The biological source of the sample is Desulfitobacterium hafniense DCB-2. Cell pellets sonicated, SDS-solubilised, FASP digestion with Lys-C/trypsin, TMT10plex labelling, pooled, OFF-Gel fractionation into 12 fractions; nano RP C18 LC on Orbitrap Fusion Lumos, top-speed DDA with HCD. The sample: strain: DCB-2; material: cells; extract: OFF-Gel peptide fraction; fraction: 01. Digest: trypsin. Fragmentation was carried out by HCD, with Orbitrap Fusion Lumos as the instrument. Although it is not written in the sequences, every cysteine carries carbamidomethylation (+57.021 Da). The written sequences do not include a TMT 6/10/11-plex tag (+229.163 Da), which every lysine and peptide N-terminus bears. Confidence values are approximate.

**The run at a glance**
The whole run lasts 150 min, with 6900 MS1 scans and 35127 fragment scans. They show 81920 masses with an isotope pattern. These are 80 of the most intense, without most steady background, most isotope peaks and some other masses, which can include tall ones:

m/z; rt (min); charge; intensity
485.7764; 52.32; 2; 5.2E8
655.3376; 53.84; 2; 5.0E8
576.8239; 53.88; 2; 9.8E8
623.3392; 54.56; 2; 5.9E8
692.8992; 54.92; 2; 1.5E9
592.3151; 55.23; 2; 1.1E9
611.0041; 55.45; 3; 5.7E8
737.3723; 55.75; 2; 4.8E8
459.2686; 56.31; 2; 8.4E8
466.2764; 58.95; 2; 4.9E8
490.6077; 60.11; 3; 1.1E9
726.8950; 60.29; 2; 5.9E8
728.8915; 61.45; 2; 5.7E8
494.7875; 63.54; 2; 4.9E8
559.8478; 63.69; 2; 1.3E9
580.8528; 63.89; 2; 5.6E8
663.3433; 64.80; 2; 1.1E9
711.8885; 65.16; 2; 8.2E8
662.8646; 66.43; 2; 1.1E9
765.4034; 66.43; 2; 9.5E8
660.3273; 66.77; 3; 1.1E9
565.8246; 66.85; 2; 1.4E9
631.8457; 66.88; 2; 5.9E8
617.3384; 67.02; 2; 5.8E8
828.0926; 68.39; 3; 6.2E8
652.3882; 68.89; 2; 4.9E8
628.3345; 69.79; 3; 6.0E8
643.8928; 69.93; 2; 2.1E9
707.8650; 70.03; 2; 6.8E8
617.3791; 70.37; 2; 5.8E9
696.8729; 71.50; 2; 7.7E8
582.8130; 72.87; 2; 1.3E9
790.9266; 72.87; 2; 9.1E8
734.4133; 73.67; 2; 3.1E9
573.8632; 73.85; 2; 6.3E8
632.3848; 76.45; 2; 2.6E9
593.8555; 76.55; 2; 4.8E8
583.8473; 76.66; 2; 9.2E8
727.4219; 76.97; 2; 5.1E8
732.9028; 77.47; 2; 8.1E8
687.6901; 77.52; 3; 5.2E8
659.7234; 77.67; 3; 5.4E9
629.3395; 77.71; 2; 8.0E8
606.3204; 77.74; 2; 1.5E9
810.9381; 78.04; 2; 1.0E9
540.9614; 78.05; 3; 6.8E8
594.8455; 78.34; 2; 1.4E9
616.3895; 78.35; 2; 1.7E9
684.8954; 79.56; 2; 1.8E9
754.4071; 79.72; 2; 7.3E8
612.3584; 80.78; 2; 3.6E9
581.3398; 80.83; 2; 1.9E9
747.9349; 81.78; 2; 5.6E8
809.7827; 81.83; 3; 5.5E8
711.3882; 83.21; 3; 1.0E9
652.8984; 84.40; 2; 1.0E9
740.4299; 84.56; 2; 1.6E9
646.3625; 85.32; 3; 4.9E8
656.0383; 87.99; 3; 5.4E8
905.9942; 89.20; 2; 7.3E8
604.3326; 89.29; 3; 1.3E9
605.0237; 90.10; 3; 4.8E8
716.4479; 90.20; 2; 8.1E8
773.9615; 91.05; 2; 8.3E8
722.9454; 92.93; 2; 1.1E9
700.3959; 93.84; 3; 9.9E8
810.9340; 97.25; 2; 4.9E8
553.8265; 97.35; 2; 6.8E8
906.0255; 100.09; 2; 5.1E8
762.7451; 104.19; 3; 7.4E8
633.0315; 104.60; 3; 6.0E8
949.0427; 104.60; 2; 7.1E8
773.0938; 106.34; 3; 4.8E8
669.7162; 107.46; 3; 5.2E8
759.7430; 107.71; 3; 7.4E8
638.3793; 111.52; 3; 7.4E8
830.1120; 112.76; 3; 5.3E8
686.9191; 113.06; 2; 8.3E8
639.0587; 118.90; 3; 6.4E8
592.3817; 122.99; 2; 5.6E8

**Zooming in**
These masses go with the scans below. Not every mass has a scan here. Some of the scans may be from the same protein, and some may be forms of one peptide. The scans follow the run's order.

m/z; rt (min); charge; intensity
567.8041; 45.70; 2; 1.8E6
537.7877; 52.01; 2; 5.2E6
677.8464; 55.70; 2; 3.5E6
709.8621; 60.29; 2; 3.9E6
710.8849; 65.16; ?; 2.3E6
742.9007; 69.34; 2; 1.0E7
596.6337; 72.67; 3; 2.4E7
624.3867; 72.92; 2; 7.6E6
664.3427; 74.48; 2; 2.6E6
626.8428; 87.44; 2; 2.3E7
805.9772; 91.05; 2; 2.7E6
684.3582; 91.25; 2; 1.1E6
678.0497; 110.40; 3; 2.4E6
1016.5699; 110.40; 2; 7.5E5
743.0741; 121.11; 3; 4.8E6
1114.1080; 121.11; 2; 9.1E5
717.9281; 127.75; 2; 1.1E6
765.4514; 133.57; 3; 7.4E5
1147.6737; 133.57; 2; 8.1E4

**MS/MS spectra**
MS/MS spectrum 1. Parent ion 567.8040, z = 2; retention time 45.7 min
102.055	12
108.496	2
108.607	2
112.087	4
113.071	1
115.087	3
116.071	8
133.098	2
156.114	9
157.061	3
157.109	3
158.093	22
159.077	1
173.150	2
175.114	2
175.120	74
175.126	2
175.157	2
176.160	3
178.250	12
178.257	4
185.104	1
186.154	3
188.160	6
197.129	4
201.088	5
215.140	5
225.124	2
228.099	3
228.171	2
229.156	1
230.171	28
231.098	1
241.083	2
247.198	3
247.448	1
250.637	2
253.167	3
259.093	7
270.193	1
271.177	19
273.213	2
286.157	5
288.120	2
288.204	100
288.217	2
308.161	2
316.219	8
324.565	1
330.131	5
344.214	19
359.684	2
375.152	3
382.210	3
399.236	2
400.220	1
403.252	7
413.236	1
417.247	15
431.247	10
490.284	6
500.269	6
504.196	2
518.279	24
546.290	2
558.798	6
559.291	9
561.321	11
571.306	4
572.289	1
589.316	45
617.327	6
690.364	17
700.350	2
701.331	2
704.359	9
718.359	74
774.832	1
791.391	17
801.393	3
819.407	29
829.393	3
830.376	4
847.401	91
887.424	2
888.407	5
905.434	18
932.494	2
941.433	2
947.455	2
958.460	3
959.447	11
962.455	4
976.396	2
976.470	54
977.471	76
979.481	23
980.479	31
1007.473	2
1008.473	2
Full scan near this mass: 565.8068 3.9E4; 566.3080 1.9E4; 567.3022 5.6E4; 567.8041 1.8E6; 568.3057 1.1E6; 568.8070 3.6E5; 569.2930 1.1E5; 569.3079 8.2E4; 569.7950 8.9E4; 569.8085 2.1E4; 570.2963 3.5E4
Peak annotations:
y1+	175.120
y2+	288.204
y3+	417.247
y4+	546.290
y5+	617.327
y6+	704.359
y7+	791.391
b1+	344.214
b2+	431.247
b3+	518.279
b4+	589.316
b5+	718.359
b6+	847.401
y1-H2O+	157.109
y1-NH3+	158.093
y2-H2O+	270.193
y2-NH3+	271.177
y3-H2O+	399.236
y3-NH3+	400.220
b2-H2O+	413.236
b3-H2O+	500.269
b4-H2O+	571.306
b4-NH3+	572.289
b5-H2O+	700.350
b5-NH3+	701.331
b6-H2O+	829.393
b6-NH3+	830.376
a1+	316.219
a2+	403.252
a3+	490.284
a4+	561.321
a5+	690.364
a6+	819.407
precursor-H2O++	558.798
precursor-NH3++	559.291
int SA	159.077
int AE	201.088
int EE-CO	231.098
int EE-H2O	241.083
int EE	259.093
int SAE	288.120
int AEE	330.131
int SSAE	375.152
Imm-E	102.055
Imm-R-NH3	112.087
intact tag	230.171
Candidate: NSSAEEIR (99%)

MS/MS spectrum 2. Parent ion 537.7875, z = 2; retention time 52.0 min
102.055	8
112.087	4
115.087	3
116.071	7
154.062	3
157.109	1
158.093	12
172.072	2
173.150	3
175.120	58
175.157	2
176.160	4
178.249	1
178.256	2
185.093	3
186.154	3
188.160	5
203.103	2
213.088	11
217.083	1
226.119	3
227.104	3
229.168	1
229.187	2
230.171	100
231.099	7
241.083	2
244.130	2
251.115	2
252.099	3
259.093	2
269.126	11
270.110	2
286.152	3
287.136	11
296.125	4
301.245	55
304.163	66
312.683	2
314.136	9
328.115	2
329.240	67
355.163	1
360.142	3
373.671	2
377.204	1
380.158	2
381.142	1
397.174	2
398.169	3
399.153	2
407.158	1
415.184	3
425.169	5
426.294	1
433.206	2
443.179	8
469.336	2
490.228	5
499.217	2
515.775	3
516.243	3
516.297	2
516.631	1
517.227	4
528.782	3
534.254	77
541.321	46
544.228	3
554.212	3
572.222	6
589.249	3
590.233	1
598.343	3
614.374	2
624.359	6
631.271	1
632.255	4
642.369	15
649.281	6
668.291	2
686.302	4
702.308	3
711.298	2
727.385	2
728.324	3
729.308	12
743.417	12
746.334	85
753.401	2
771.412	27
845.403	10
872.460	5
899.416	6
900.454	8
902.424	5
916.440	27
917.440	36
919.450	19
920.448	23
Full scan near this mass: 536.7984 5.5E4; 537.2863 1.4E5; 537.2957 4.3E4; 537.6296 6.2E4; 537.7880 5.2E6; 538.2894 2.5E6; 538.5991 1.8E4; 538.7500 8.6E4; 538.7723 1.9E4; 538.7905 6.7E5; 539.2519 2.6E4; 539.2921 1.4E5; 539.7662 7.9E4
Peak annotations:
y1+	175.120
y2+	304.163
y3+	433.206
y4+	534.254
y5+	649.281
y6+	746.334
y6++	373.671
b1+	329.240
b2+	426.294
b3+	541.321
b4+	642.369
b5+	771.412
b6+	900.454
y1-H2O+	157.109
y1-NH3+	158.093
y2-H2O+	286.152
y2-NH3+	287.136
y4-H2O+	516.243
y4-NH3+	517.227
y5-H2O+	631.271
y5-NH3+	632.255
y6-H2O+	728.324
y6-NH3+	729.308
b4-H2O+	624.359
b5-H2O+	753.401
a1+	301.245
a4+	614.374
a5+	743.417
a6+	872.460
precursor-H2O++	528.782
int PD-CO	185.093
int TE-CO	203.103
int PD	213.088
int DT	217.083
int TE	231.099
int EE-H2O	241.083
int EE	259.093
int PDT-H2O	296.125
int PDT	314.136
int TEE	360.142
int PDTE	443.179
int PDTEE	572.222
Imm-E	102.055
Imm-R-NH3	112.087
intact tag	230.171
Candidate: VPDTEER (99%)

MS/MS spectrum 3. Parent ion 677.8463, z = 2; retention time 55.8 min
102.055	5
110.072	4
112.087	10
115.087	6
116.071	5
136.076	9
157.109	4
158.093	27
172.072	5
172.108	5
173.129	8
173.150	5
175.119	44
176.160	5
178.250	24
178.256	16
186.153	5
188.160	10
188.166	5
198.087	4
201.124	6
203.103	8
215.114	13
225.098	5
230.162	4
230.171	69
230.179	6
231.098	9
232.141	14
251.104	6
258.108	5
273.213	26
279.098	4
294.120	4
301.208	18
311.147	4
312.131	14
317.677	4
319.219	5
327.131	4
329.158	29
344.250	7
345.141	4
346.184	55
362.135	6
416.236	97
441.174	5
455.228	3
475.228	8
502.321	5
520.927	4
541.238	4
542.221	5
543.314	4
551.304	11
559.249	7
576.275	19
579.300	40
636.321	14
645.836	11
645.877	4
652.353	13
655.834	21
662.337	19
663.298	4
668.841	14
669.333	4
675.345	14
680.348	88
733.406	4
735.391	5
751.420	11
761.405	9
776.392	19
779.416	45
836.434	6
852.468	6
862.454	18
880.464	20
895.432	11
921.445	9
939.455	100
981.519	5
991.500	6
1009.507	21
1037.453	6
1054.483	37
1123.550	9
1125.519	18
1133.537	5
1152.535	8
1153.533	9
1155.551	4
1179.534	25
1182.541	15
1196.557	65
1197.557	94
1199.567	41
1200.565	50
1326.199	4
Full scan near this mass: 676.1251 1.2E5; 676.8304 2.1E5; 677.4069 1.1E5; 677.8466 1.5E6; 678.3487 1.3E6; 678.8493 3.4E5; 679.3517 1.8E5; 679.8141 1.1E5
Peak annotations:
y1+	175.119
y2+	232.141
y3+	346.184
y4+	475.228
y5+	576.275
y6+	675.345
y7+	776.392
y8+	939.455
y9+	1054.483
b1+	301.208
b2+	416.236
b3+	579.300
b4+	680.348
b5+	779.416
b6+	880.464
b7+	1009.507
b8+	1123.550
y1-H2O+	157.109
y1-NH3+	158.093
y2-NH3+	215.114
y3-NH3+	329.158
y5-NH3+	559.249
y8-H2O+	921.445
y9-NH3+	1037.453
b4-H2O+	662.337
b5-H2O+	761.405
b6-H2O+	862.454
b7-H2O+	991.500
a1+	273.213
a3+	551.304
a4+	652.353
a5+	751.420
a6+	852.468
precursor-H2O++	668.841
precursor-NH3++	669.333
int NG	172.072
int TV-CO	173.129
int TV	201.124
int TE-CO	203.103
int TE	231.098
int DY-CO	251.104
int DY	279.098
int TEN-H2O	327.131
int TEN	345.141
Imm-E	102.055
Imm-R-NH3	112.087
Imm-Y	136.076
intact tag	230.171
Candidate: ADYTVTENGR (99%)

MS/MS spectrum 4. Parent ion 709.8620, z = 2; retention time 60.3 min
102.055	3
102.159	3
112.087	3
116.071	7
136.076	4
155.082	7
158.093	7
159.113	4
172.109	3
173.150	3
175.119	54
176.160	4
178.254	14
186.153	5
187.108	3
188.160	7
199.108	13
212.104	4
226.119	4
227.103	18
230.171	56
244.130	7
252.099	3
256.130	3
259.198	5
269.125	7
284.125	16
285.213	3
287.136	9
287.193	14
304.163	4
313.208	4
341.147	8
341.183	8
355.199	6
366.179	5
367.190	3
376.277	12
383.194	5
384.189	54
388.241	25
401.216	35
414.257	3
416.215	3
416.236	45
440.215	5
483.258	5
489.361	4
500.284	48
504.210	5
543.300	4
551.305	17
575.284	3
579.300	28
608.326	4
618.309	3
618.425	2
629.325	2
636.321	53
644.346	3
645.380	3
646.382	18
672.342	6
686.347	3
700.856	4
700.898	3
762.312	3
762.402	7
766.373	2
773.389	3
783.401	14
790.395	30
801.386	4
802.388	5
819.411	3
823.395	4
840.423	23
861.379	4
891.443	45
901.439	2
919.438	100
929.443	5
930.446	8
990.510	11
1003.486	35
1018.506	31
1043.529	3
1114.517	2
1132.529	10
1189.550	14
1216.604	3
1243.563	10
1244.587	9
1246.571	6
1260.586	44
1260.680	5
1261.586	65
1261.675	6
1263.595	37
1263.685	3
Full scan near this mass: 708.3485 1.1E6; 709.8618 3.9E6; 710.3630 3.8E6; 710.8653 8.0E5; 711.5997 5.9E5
Peak annotations:
y1+	175.119
y2+	304.163
y3+	401.216
y4+	500.284
y5+	629.325
y6+	686.347
y7+	783.401
y8+	840.423
y9+	1003.486
y10+	1132.529
b1+	287.193
b2+	416.236
b3+	579.300
b4+	636.321
b6+	790.395
b7+	919.438
b8+	1018.506
y1-NH3+	158.093
y2-NH3+	287.136
y3-NH3+	384.189
y4-NH3+	483.258
y7-NH3+	766.373
y8-NH3+	823.395
y10-H2O+	1114.517
b4-H2O+	618.309
a1+	259.198
a2+	388.241
a3+	551.305
a4+	608.326
a6+	762.402
a7+	891.443
a8+	990.510
precursor-H2O++	700.856
int GP	155.082
int PE-CO	199.108
int GPG	212.104
int PE	227.103
int PGE	284.125
int GPGE	341.147
int PGEV	383.194
Imm-E	102.055
Imm-R-NH3	112.087
Imm-Y	136.076
intact tag	230.171
Candidate: GEYGPGEVPER (99%)

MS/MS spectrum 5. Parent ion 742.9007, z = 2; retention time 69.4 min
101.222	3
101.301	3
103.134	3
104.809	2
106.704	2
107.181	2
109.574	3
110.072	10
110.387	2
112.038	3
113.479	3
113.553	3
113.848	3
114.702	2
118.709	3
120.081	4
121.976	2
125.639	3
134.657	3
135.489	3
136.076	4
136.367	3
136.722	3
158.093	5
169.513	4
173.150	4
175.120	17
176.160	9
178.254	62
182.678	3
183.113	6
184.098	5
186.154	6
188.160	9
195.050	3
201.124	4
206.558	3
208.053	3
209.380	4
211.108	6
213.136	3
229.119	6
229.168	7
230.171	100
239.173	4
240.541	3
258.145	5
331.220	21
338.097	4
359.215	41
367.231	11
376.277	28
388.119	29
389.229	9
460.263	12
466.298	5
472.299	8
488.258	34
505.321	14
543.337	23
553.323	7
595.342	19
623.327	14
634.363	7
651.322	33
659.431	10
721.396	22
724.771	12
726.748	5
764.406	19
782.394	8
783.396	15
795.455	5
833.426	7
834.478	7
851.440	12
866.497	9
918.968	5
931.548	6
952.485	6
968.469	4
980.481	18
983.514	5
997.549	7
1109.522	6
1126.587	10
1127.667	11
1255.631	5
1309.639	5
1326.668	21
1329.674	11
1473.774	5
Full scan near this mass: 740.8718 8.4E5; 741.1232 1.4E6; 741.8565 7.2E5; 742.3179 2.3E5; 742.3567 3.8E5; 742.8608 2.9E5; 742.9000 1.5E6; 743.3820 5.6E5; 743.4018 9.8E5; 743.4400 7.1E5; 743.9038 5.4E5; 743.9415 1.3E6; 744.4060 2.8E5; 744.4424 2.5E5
Peak annotations:
y1+	376.277
y2+	505.321
y3+	634.363
y4+	721.396
y5+	834.478
y6+	997.549
y7+	1126.587
b1+	359.215
b2+	488.258
b3+	651.322
b4+	764.406
b5+	851.440
b6+	980.481
b7+	1109.522
b5-H2O+	833.426
a1+	331.220
a2+	460.263
a3+	623.327
a6+	952.485
Imm-Y	136.076
intact tag	230.171
Candidate: EEYLSEEK (99%)

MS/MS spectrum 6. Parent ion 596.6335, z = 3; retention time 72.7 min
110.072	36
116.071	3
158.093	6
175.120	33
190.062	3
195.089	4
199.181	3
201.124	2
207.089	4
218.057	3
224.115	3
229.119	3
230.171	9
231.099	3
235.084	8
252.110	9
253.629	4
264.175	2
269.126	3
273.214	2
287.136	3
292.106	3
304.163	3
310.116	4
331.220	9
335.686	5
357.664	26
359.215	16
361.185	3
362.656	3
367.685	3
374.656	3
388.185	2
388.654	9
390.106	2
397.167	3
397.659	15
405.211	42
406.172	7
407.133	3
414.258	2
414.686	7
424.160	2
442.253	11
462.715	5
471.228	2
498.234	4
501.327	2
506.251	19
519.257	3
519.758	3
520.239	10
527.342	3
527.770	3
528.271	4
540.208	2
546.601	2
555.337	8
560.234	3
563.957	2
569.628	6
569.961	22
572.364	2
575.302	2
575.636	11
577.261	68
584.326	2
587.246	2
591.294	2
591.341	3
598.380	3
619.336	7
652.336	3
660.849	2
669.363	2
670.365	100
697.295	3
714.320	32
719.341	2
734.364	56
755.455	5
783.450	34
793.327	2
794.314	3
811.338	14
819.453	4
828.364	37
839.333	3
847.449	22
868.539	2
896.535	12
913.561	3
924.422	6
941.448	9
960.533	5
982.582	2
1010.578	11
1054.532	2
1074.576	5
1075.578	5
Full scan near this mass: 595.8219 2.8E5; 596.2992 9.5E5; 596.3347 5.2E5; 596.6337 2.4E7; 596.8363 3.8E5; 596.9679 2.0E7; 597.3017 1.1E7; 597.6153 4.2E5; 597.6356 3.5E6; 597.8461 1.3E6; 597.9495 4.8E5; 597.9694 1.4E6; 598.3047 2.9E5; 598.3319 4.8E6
Peak annotations:
y1+	175.120
y2+	304.163
y3+	405.211
y4+	520.239
y5+	577.261
y6+	714.320
y6++	357.664
y7+	828.364
y7++	414.686
y8+	941.448
y8++	471.228
y9+	1054.532
y9++	527.770
b1+	359.215
b2+	506.251
b3+	619.336
b4+	734.364
b5+	847.449
b6+	960.533
b7+	1074.576
y1-NH3+	158.093
y2-NH3+	287.136
y3-NH3+	388.185
y4-NH3++	252.110
y5-NH3+	560.234
y6-NH3+	697.295
y7-NH3+	811.338
y7-NH3++	406.172
y8-NH3+	924.422
y8-NH3++	462.715
y9-NH3++	519.257
b2-CH4SO+	442.253
b3-CH4SO+	555.337
b4-CH4SO+	670.365
b5-CH4SO+	783.450
b6-CH4SO+	896.535
b7-CH4SO+	1010.578
a1+	331.220
a3+	591.341
a5+	819.453
precursor-CH4SO+++	575.302
int HG	195.089
int LD-CO	201.124
int LD	229.119
int TE	231.099
int HGD	310.116
int NHGD	424.160
Imm-H	110.072
intact tag	230.171
y9-NH3++ isotope	519.758
b7+ isotope	1075.578
Candidate: EM(+15.99)LDLLNHGDTER (99%)

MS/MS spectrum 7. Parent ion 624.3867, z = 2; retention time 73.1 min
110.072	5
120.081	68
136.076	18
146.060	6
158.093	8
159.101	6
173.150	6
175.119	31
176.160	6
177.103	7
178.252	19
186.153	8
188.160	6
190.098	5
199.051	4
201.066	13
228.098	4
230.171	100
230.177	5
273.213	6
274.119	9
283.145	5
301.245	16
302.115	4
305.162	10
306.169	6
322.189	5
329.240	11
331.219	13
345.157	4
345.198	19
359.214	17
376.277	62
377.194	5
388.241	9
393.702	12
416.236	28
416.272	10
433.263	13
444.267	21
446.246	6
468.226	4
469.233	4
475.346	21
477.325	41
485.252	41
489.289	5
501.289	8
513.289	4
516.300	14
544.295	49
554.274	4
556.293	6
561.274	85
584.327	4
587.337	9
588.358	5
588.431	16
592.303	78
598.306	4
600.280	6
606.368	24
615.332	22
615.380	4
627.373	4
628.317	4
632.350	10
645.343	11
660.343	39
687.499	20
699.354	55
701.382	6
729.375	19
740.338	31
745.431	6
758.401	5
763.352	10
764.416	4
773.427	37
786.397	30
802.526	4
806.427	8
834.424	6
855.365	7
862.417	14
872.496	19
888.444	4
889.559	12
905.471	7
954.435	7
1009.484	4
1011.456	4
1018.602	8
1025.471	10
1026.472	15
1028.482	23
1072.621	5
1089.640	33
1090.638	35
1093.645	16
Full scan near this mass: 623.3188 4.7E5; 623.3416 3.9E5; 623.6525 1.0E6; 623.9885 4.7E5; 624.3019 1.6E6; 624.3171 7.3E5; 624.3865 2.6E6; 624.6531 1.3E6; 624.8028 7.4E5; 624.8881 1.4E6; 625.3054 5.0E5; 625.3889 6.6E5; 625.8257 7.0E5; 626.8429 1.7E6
Peak annotations:
y1+	376.277
y2+	475.346
y3+	588.431
y4+	687.499
y5+	802.526
y6+	889.559
b1+	359.214
b2+	446.246
b3+	561.274
b4+	660.343
b5+	773.427
b6+	872.496
a1+	331.219
a4+	632.350
a5+	745.431
precursor-H2O++	615.380
intact tag	230.171
Candidate: ESDVLVK (99%)
Probable second peptide in the scan: VDGM(+15.99)DYFR [z=2] - y1+ 175.119, y2+ 322.189, b2+ 444.267, y3+ 485.252, b3+ 501.289, y4+ 600.280, b5+ 763.352

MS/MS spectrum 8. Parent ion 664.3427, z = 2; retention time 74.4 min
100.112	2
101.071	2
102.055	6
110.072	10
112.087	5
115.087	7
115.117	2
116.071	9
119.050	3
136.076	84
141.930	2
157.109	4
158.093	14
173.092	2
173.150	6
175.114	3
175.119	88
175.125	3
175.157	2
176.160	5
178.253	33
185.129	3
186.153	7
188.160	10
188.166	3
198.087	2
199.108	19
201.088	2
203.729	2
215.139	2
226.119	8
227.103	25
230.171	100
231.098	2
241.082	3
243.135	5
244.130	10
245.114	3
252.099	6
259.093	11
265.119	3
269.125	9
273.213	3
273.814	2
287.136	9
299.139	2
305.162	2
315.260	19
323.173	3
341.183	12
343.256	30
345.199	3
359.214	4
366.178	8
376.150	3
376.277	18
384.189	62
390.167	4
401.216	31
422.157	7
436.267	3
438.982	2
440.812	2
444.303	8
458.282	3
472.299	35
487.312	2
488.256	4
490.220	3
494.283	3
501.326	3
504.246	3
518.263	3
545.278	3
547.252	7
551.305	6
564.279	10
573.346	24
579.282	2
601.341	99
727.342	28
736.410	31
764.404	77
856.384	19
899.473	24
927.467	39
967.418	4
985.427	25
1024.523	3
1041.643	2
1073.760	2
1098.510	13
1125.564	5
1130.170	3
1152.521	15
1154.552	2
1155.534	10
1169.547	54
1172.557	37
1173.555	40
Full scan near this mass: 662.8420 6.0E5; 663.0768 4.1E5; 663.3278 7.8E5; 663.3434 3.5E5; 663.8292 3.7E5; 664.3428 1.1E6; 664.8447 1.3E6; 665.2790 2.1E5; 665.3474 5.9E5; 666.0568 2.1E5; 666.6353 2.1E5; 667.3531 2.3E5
Peak annotations:
y1+	175.119
y3+	401.216
y4+	564.279
y5+	727.342
y6+	856.384
y7+	985.427
b1+	343.256
b2+	472.299
b3+	601.341
b4+	764.404
b5+	927.467
b6+	1024.523
y1-H2O+	157.109
y1-NH3+	158.093
y2-NH3+	287.136
y3-NH3+	384.189
y4-NH3+	547.252
y7-H2O+	967.418
a1+	315.260
a2+	444.303
a3+	573.346
a4+	736.410
a5+	899.473
int PE-CO	199.108
int PE	227.103
int EE-CO	231.098
int EE-H2O	241.082
int EE	259.093
int YPE	390.167
int EEY	422.157
Imm-E	102.055
Imm-R-NH3	112.087
Imm-Y	136.076
intact tag	230.171
Candidate: LEEYYPER (99%)

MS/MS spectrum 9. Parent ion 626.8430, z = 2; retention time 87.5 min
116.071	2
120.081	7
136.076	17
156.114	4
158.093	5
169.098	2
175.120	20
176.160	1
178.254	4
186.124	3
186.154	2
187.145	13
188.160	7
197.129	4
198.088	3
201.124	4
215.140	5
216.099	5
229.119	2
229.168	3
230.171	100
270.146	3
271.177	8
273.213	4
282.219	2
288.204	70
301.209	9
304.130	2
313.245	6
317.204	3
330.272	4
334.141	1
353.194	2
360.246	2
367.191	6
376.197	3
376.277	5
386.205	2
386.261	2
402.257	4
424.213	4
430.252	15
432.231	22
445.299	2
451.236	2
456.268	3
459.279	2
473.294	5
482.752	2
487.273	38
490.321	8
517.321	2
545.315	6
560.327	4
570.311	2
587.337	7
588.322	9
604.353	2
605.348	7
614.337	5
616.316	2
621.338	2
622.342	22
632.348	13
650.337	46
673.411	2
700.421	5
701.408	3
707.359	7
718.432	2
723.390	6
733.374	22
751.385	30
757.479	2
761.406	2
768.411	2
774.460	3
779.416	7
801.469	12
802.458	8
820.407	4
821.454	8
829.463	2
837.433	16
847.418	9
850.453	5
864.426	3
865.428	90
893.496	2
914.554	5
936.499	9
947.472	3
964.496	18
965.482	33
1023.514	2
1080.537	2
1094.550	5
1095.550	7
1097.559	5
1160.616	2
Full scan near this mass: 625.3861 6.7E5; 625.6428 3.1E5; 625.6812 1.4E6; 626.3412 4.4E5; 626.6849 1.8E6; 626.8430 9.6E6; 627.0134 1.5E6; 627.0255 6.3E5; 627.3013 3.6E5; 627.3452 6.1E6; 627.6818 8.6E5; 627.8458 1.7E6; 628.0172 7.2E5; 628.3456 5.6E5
Peak annotations:
y1+	175.120
y2+	288.204
y5+	621.338
y7+	821.454
b1+	317.204
b2+	432.231
b3+	545.315
b4+	632.348
b5+	779.416
b6+	850.453
b7+	965.482
y1-NH3+	158.093
y2-NH3+	271.177
y3-NH3+	386.205
b4-H2O+	614.337
b5-H2O+	761.406
b7-H2O+	947.472
a3+	517.321
a4+	604.353
int FAD	334.141
Imm-F	120.081
intact tag	230.171
Candidate: SDLSFADLR (99%)

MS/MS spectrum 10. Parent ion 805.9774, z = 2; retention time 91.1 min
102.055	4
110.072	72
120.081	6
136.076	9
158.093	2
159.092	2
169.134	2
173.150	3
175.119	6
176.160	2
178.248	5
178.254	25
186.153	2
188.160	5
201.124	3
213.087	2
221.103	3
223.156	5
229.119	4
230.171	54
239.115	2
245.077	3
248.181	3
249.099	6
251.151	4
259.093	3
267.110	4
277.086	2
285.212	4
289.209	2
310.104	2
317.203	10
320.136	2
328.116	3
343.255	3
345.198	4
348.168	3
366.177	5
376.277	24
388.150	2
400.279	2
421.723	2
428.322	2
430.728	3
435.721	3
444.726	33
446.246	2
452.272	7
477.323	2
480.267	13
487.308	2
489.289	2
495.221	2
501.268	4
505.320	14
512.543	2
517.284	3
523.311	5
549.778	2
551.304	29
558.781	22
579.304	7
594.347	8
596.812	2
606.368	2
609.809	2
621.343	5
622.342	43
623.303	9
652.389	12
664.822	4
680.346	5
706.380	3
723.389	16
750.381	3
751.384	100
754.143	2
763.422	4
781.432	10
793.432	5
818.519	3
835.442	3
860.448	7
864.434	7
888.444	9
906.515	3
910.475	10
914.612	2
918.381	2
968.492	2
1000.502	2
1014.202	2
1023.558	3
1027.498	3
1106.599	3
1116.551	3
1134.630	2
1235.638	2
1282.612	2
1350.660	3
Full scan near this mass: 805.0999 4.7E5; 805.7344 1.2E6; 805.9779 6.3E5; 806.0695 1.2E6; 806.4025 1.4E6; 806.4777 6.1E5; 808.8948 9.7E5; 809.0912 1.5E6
Peak annotations:
y1+	376.277
y2+	477.323
y3+	606.368
y5+	818.519
b1+	345.198
b2+	446.246
b3+	517.284
b4+	680.346
b5+	793.432
b6+	906.515
b8+	1134.630
a1+	317.203
a3+	489.289
Imm-E	102.055
Imm-Y	136.076
intact tag	230.171
Candidate: DTAYLIVETK (90%)

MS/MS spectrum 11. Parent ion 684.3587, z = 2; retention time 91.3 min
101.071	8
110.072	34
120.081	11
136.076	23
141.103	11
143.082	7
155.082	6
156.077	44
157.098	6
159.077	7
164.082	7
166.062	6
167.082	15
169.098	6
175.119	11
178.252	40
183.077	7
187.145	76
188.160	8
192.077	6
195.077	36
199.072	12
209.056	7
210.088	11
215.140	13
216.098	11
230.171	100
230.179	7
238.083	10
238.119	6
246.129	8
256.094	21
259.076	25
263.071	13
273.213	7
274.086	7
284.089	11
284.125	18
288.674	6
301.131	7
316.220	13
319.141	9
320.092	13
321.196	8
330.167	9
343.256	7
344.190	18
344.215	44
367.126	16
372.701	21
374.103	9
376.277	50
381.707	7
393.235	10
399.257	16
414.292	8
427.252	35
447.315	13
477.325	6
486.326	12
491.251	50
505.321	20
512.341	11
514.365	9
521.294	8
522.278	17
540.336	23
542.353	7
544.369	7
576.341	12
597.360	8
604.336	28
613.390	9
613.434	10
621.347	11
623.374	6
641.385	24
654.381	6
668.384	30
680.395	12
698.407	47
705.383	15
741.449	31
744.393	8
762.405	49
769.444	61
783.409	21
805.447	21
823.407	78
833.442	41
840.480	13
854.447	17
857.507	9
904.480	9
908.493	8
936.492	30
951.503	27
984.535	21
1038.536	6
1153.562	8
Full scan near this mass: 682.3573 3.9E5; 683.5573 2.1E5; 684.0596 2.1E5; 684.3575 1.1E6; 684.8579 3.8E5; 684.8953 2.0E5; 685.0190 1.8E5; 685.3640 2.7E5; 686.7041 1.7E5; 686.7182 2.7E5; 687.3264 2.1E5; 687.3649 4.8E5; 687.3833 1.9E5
Peak annotations:
y1+	156.077
y2+	319.141
b1+	393.235
b2+	522.278
b3+	621.347
b5+	823.407
b6+	936.492
y2-H2O+	301.131
a6+	908.493
Imm-H	110.072
Imm-Y	136.076
intact tag	230.171
Candidate: YEVSDLIYH (80%)

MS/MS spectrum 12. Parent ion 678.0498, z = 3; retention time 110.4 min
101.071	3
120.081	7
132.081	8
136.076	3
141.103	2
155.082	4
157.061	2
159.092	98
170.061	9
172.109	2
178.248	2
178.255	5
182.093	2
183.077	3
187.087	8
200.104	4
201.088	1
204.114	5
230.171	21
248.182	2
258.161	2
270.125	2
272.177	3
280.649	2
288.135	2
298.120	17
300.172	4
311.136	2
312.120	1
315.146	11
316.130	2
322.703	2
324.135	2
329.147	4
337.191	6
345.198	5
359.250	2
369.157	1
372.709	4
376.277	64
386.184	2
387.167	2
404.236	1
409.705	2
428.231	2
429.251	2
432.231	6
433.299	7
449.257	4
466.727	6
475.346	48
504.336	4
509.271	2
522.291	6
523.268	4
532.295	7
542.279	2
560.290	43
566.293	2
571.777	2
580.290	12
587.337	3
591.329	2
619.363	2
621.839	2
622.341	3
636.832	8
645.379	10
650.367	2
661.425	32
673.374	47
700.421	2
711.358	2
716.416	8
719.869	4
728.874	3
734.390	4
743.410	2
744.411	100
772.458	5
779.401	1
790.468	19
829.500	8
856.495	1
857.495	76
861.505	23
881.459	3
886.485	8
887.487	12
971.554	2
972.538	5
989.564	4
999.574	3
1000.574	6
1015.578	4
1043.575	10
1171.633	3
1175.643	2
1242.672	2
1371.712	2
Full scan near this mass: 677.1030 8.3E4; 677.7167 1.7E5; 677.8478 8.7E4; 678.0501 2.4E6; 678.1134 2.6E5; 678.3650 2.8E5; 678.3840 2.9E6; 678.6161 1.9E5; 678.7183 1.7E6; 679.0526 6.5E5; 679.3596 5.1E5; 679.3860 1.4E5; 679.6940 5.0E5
Peak annotations:
y1+	376.277
y2+	475.346
y3+	661.425
y4+	790.468
y5+	861.505
y6+	989.564
y7+	1175.643
b1+	345.198
b2+	432.231
b3+	560.290
b4+	673.374
b5+	744.411
b6+	857.495
b7+	1043.575
b8+	1171.633
b9+	1242.672
b10+	1371.712
y1-NH3+	359.250
y3-NH3++	322.703
y4-H2O+	772.458
y6-H2O+	971.554
y6-NH3+	972.538
b3-H2O+	542.279
a2+	404.236
a3+	532.295
a4+	645.379
a5+	716.416
a6+	829.500
a7+	1015.578
int QA-CO	172.109
int AE-H2O	183.077
int QA	200.104
int AE	201.088
int LW-CO	272.177
int EW-CO	288.135
int EW-H2O	298.120
int LW	300.172
int QAE-H2O	311.136
int WQ	315.146
int EW	316.130
int QAE	329.147
int AEW-H2O	369.157
int WQA	386.184
int AEW	387.167
int LWQ	428.231
Imm-Q	101.071
Imm-W	159.092
intact tag	230.171
Candidate: DSQLALWQAEWVK (99%)

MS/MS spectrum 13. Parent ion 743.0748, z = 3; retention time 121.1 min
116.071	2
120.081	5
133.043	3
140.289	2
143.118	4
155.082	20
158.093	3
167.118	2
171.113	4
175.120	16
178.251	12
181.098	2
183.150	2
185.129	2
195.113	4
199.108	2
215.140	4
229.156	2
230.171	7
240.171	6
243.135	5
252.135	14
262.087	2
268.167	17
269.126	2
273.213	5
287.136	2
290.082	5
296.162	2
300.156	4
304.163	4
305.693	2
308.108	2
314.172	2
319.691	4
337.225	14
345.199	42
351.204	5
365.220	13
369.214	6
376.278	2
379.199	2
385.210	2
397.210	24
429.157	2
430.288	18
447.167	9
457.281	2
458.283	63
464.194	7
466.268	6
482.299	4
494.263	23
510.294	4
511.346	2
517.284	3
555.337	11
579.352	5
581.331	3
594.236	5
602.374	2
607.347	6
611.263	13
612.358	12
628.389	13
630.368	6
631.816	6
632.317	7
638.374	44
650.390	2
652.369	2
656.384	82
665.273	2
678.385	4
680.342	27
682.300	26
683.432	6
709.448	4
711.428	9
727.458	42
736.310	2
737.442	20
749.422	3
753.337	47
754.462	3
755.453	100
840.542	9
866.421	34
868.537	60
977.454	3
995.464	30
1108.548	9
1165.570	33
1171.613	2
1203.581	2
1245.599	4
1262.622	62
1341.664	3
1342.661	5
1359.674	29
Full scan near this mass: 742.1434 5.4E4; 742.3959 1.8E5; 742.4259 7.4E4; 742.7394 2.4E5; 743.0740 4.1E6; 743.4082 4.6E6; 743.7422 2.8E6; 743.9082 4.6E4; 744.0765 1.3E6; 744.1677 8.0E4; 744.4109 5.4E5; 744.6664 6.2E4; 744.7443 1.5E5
Peak annotations:
y1+	175.120
y2+	304.163
y3+	464.194
y4+	611.263
y5+	682.300
y6+	753.337
y7+	866.421
y8+	995.464
y9+	1108.548
y10+	1165.570
y11+	1262.622
y11++	631.816
y12+	1359.674
y12++	680.342
b1+	345.199
b2+	458.283
b3+	555.337
b4+	656.384
b5+	755.453
b6+	868.537
y1-NH3+	158.093
y2-NH3+	287.136
y3-NH3+	447.167
y4-NH3+	594.236
y5-NH3+	665.273
y6-NH3+	736.310
y8-H2O+	977.454
y11-NH3+	1245.599
y12-H2O+	1341.664
y12-NH3+	1342.661
b4-H2O+	638.374
b5-H2O+	737.442
a2+	430.288
a4+	628.389
a5+	727.458
a6+	840.542
int GL-CO	143.118
int PG	155.082
int PP-CO	167.118
int GL	171.113
int PT-H2O	181.098
int IA	185.129
int PP	195.113
int PT	199.108
int LE-CO	215.140
int LE	243.135
int PPG	252.135
int CE-CO	262.087
int PGL	268.167
int CE	290.082
int EIA-H2O	296.162
int GLE	300.156
int FC	308.108
int EIA	314.172
int LPPG	365.220
int EIAA	385.210
int PGLE	397.210
int PPGLE	494.263
int PGLEI	510.294
int PGLEIA	581.331
int PPGLEI	607.347
Imm-F	120.081
Imm-C(cam)	133.043
intact tag	230.171
y11++ isotope	632.317
Candidate: DLPTVLPPGLEIAAFCER (99%)

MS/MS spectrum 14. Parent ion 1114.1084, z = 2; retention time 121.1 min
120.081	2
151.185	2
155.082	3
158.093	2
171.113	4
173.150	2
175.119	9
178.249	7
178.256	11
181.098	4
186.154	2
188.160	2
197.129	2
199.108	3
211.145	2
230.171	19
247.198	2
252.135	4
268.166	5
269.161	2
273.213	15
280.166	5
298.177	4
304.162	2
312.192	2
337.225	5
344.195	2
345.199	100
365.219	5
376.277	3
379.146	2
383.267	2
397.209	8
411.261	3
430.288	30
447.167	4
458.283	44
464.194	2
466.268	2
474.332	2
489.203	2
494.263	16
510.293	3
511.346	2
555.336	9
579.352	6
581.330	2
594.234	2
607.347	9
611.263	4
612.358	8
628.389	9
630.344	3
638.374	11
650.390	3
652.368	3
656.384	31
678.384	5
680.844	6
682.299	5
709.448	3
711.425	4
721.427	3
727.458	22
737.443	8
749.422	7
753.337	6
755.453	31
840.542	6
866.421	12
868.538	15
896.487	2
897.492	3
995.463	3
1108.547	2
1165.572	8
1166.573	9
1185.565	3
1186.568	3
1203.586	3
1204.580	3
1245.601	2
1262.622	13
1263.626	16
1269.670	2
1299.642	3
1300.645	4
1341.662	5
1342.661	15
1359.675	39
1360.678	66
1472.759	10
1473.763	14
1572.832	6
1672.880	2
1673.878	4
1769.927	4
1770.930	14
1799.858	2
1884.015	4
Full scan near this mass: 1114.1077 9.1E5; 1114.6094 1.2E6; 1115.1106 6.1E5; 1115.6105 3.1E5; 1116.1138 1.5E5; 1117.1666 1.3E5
The same neutral mass as scan 13, in a different charge state and at about the same time. The peaks in common include that scan's y5+, y6+, y7+, y8+, y9+, y10+, y11+ and y12+.
Peak annotations:
y1+	175.119
y2+	304.162
y3+	464.194
y4+	611.263
y5+	682.299
y6+	753.337
y7+	866.421
y8+	995.463
y9+	1108.547
y10+	1165.572
y11+	1262.622
y12+	1359.675
y13+	1472.759
y15+	1672.880
y16+	1769.927
b1+	345.199
b2+	458.283
b3+	555.336
b4+	656.384
b5+	755.453
b6+	868.538
y1-NH3+	158.093
y3-NH3+	447.167
y4-NH3+	594.234
y11-NH3+	1245.601
y12-H2O+	1341.662
y12-NH3+	1342.661
b4-H2O+	638.374
b5-H2O+	737.443
a2+	430.288
a4+	628.389
a5+	727.458
a6+	840.542
int PG	155.082
int GL	171.113
int PT-H2O	181.098
int PT	199.108
int LP	211.145
int PPG	252.135
int PGL	268.166
int PTV-H2O	280.166
int PTV	298.177
int LPT	312.192
int LPPG	365.219
int AFC	379.146
int PGLE	397.209
int LPTV	411.261
int PPGLE	494.263
int PGLEI	510.293
int PGLEIA	581.330
int PPGLEI	607.347
Imm-F	120.081
intact tag	230.171
y10+ isotope	1166.573
y11+ isotope	1263.626
y13+ isotope	1473.763
y15+ isotope	1673.878
Candidate: DLPTVLPPGLEIAAFCER (99%)

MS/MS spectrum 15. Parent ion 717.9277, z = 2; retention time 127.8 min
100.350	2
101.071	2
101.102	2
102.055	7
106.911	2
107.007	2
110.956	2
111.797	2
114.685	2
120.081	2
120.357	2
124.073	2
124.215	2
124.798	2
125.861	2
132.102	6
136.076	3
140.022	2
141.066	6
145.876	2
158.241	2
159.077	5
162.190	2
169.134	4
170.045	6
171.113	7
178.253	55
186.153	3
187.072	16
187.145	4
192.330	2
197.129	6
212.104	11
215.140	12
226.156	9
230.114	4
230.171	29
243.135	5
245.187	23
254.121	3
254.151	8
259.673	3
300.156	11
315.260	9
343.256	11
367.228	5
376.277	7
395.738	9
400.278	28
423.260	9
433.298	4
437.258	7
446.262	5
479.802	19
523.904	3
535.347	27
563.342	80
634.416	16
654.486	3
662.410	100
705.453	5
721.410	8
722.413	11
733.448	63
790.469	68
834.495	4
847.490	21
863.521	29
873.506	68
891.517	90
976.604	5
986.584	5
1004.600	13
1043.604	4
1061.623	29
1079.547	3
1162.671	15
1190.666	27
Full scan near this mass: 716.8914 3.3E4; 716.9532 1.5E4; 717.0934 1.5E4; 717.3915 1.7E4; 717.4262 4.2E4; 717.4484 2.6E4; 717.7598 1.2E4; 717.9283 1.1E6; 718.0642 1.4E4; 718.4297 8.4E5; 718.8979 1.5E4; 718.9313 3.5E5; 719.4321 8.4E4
Peak annotations:
y1+	132.102
y2+	245.187
b1+	343.256
b2+	400.278
b3+	563.342
b4+	662.410
b5+	733.448
b6+	790.469
b7+	891.517
b8+	1004.600
b9+	1061.623
b10+	1190.666
b7-H2O+	873.506
b8-H2O+	986.584
b9-H2O+	1043.604
a1+	315.260
a3+	535.347
a4+	634.416
a5+	705.453
a7+	863.521
a8+	976.604
a10+	1162.671
int GT-H2O	141.066
int GT	159.077
int VA	171.113
int GE	187.072
int TI-CO	187.145
int TI-H2O	197.129
int AGT-H2O	212.104
int TI	215.140
int AGT	230.114
int EL	243.135
int IGE	300.156
Imm-E	102.055
Imm-Y	136.076
intact tag	230.171
Candidate: IGYVAGTIGELL (99%)

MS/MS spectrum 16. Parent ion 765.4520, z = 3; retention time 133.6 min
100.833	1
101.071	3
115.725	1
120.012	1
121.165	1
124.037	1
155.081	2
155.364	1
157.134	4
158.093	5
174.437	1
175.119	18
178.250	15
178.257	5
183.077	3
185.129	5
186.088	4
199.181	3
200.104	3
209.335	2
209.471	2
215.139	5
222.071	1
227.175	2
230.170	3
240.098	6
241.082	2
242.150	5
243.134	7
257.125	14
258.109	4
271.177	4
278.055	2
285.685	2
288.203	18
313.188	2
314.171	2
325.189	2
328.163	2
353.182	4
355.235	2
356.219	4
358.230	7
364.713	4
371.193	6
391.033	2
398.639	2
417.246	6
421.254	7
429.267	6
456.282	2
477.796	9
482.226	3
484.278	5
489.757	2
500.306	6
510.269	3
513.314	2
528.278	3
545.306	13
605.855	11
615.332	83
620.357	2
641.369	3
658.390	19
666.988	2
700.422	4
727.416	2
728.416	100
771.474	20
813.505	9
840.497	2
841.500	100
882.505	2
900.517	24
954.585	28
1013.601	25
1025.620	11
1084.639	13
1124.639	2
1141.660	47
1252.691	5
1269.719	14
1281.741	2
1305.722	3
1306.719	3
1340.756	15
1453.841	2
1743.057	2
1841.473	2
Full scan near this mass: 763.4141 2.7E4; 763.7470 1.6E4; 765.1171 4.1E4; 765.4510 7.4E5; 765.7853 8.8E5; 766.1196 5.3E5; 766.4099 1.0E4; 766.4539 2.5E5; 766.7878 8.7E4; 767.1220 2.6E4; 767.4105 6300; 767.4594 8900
Peak annotations:
y1+	175.119
y2+	288.203
y3+	417.246
y4+	545.306
y5+	658.390
y6+	771.474
y7+	900.517
y8+	1013.601
y9+	1084.639
y10+	1141.660
y11+	1269.719
y12+	1340.756
y13+	1453.841
b1+	358.230
b2+	429.267
b3+	500.306
b4+	615.332
b5+	728.416
b6+	841.500
b7+	954.585
b8+	1025.620
b11+	1281.741
y1-NH3+	158.093
y2-NH3+	271.177
y4-NH3+	528.278
y5-NH3+	641.369
y7-H2O+	882.505
y10-NH3+	1124.639
y11-NH3+	1252.691
a5+	700.422
a6+	813.505
int IA-CO	157.134
int IA	185.129
int QG	186.088
int LL-CO	199.181
int AQ	200.104
int LE-CO	215.139
int LL	227.175
int QE-H2O	240.098
int LQ	242.150
int LE	243.134
int AQG	257.125
int QE	258.109
int IAQ	313.188
int ALE	314.171
int AQGA	328.163
int LQE-H2O	353.182
int ILQ	355.235
int LEI	356.219
int LQE	371.193
int EILQ	484.278
Imm-Q	101.071
intact tag	230.170
Candidate: QAADLLIAQGALEILQEIR (99%)

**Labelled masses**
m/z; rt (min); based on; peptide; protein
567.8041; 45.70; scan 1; NSSAEEIR; hisI
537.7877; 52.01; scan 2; VPDTEER; Prokaryotic membrane lipoprotein lipid attachment site profile (B8FU19)
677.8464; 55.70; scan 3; ADYTVTENGR; Prokaryotic membrane lipoprotein lipid attachment site profile (B8FU19)
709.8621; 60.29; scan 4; GEYGPGEVPER; Prokaryotic membrane lipoprotein lipid attachment site profile (B8FU19)
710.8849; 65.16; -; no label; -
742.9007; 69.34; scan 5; EEYLSEEK; DUF4367 domain-containing protein (B8FRR6)
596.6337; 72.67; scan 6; EM(+15.99)LDLLNHGDTER; hemC
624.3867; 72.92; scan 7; ESDVLVK; DUF4367 domain-containing protein (B8FRR6)
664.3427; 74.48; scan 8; LEEYYPER; hemC
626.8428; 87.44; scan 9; SDLSFADLR; hemC
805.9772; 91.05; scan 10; DTAYLIVETK; Prokaryotic membrane lipoprotein lipid attachment site profile (B8FU19)
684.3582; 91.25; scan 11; YEVSDLIYH (uncertain); hisI, if the peptide is right
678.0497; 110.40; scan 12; DSQLALWQAEWVK; hemC
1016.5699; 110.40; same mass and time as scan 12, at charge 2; DSQLALWQAEWVK; hemC
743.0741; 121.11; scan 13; DLPTVLPPGLEIAAFCER; hemC
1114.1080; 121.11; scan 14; DLPTVLPPGLEIAAFCER; hemC
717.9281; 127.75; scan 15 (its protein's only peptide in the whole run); IGYVAGTIGELL; DegV family protein (B8FXC1) (rests on one peptide)
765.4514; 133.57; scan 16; QAADLLIAQGALEILQEIR; hemC
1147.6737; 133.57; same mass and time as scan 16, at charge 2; QAADLLIAQGALEILQEIR; hemC

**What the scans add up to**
- Scans 2, 3, 4 and 10: 4 peptides of Prokaryotic membrane lipoprotein lipid attachment site profile (Dhaf_0501, B8FU19). These scans cover residues 121-127, 210-219, 255-265 and 271-280 of its 330 residues.
- Scans 5 and 7: 2 peptides of DUF4367 domain-containing protein (Dhaf_3810, B8FRR6). These scans cover residues 25-31 and 68-75 of its 289 residues.
- Scans 6, 8, 9, 12, 13, 14 and 16: 6 peptides of Porphobilinogen deaminase (hemC, B8G2M2). These scans cover residues 10-22, 25-32, 82-99, 139-147, 212-224 and 285-303 of its 308 residues.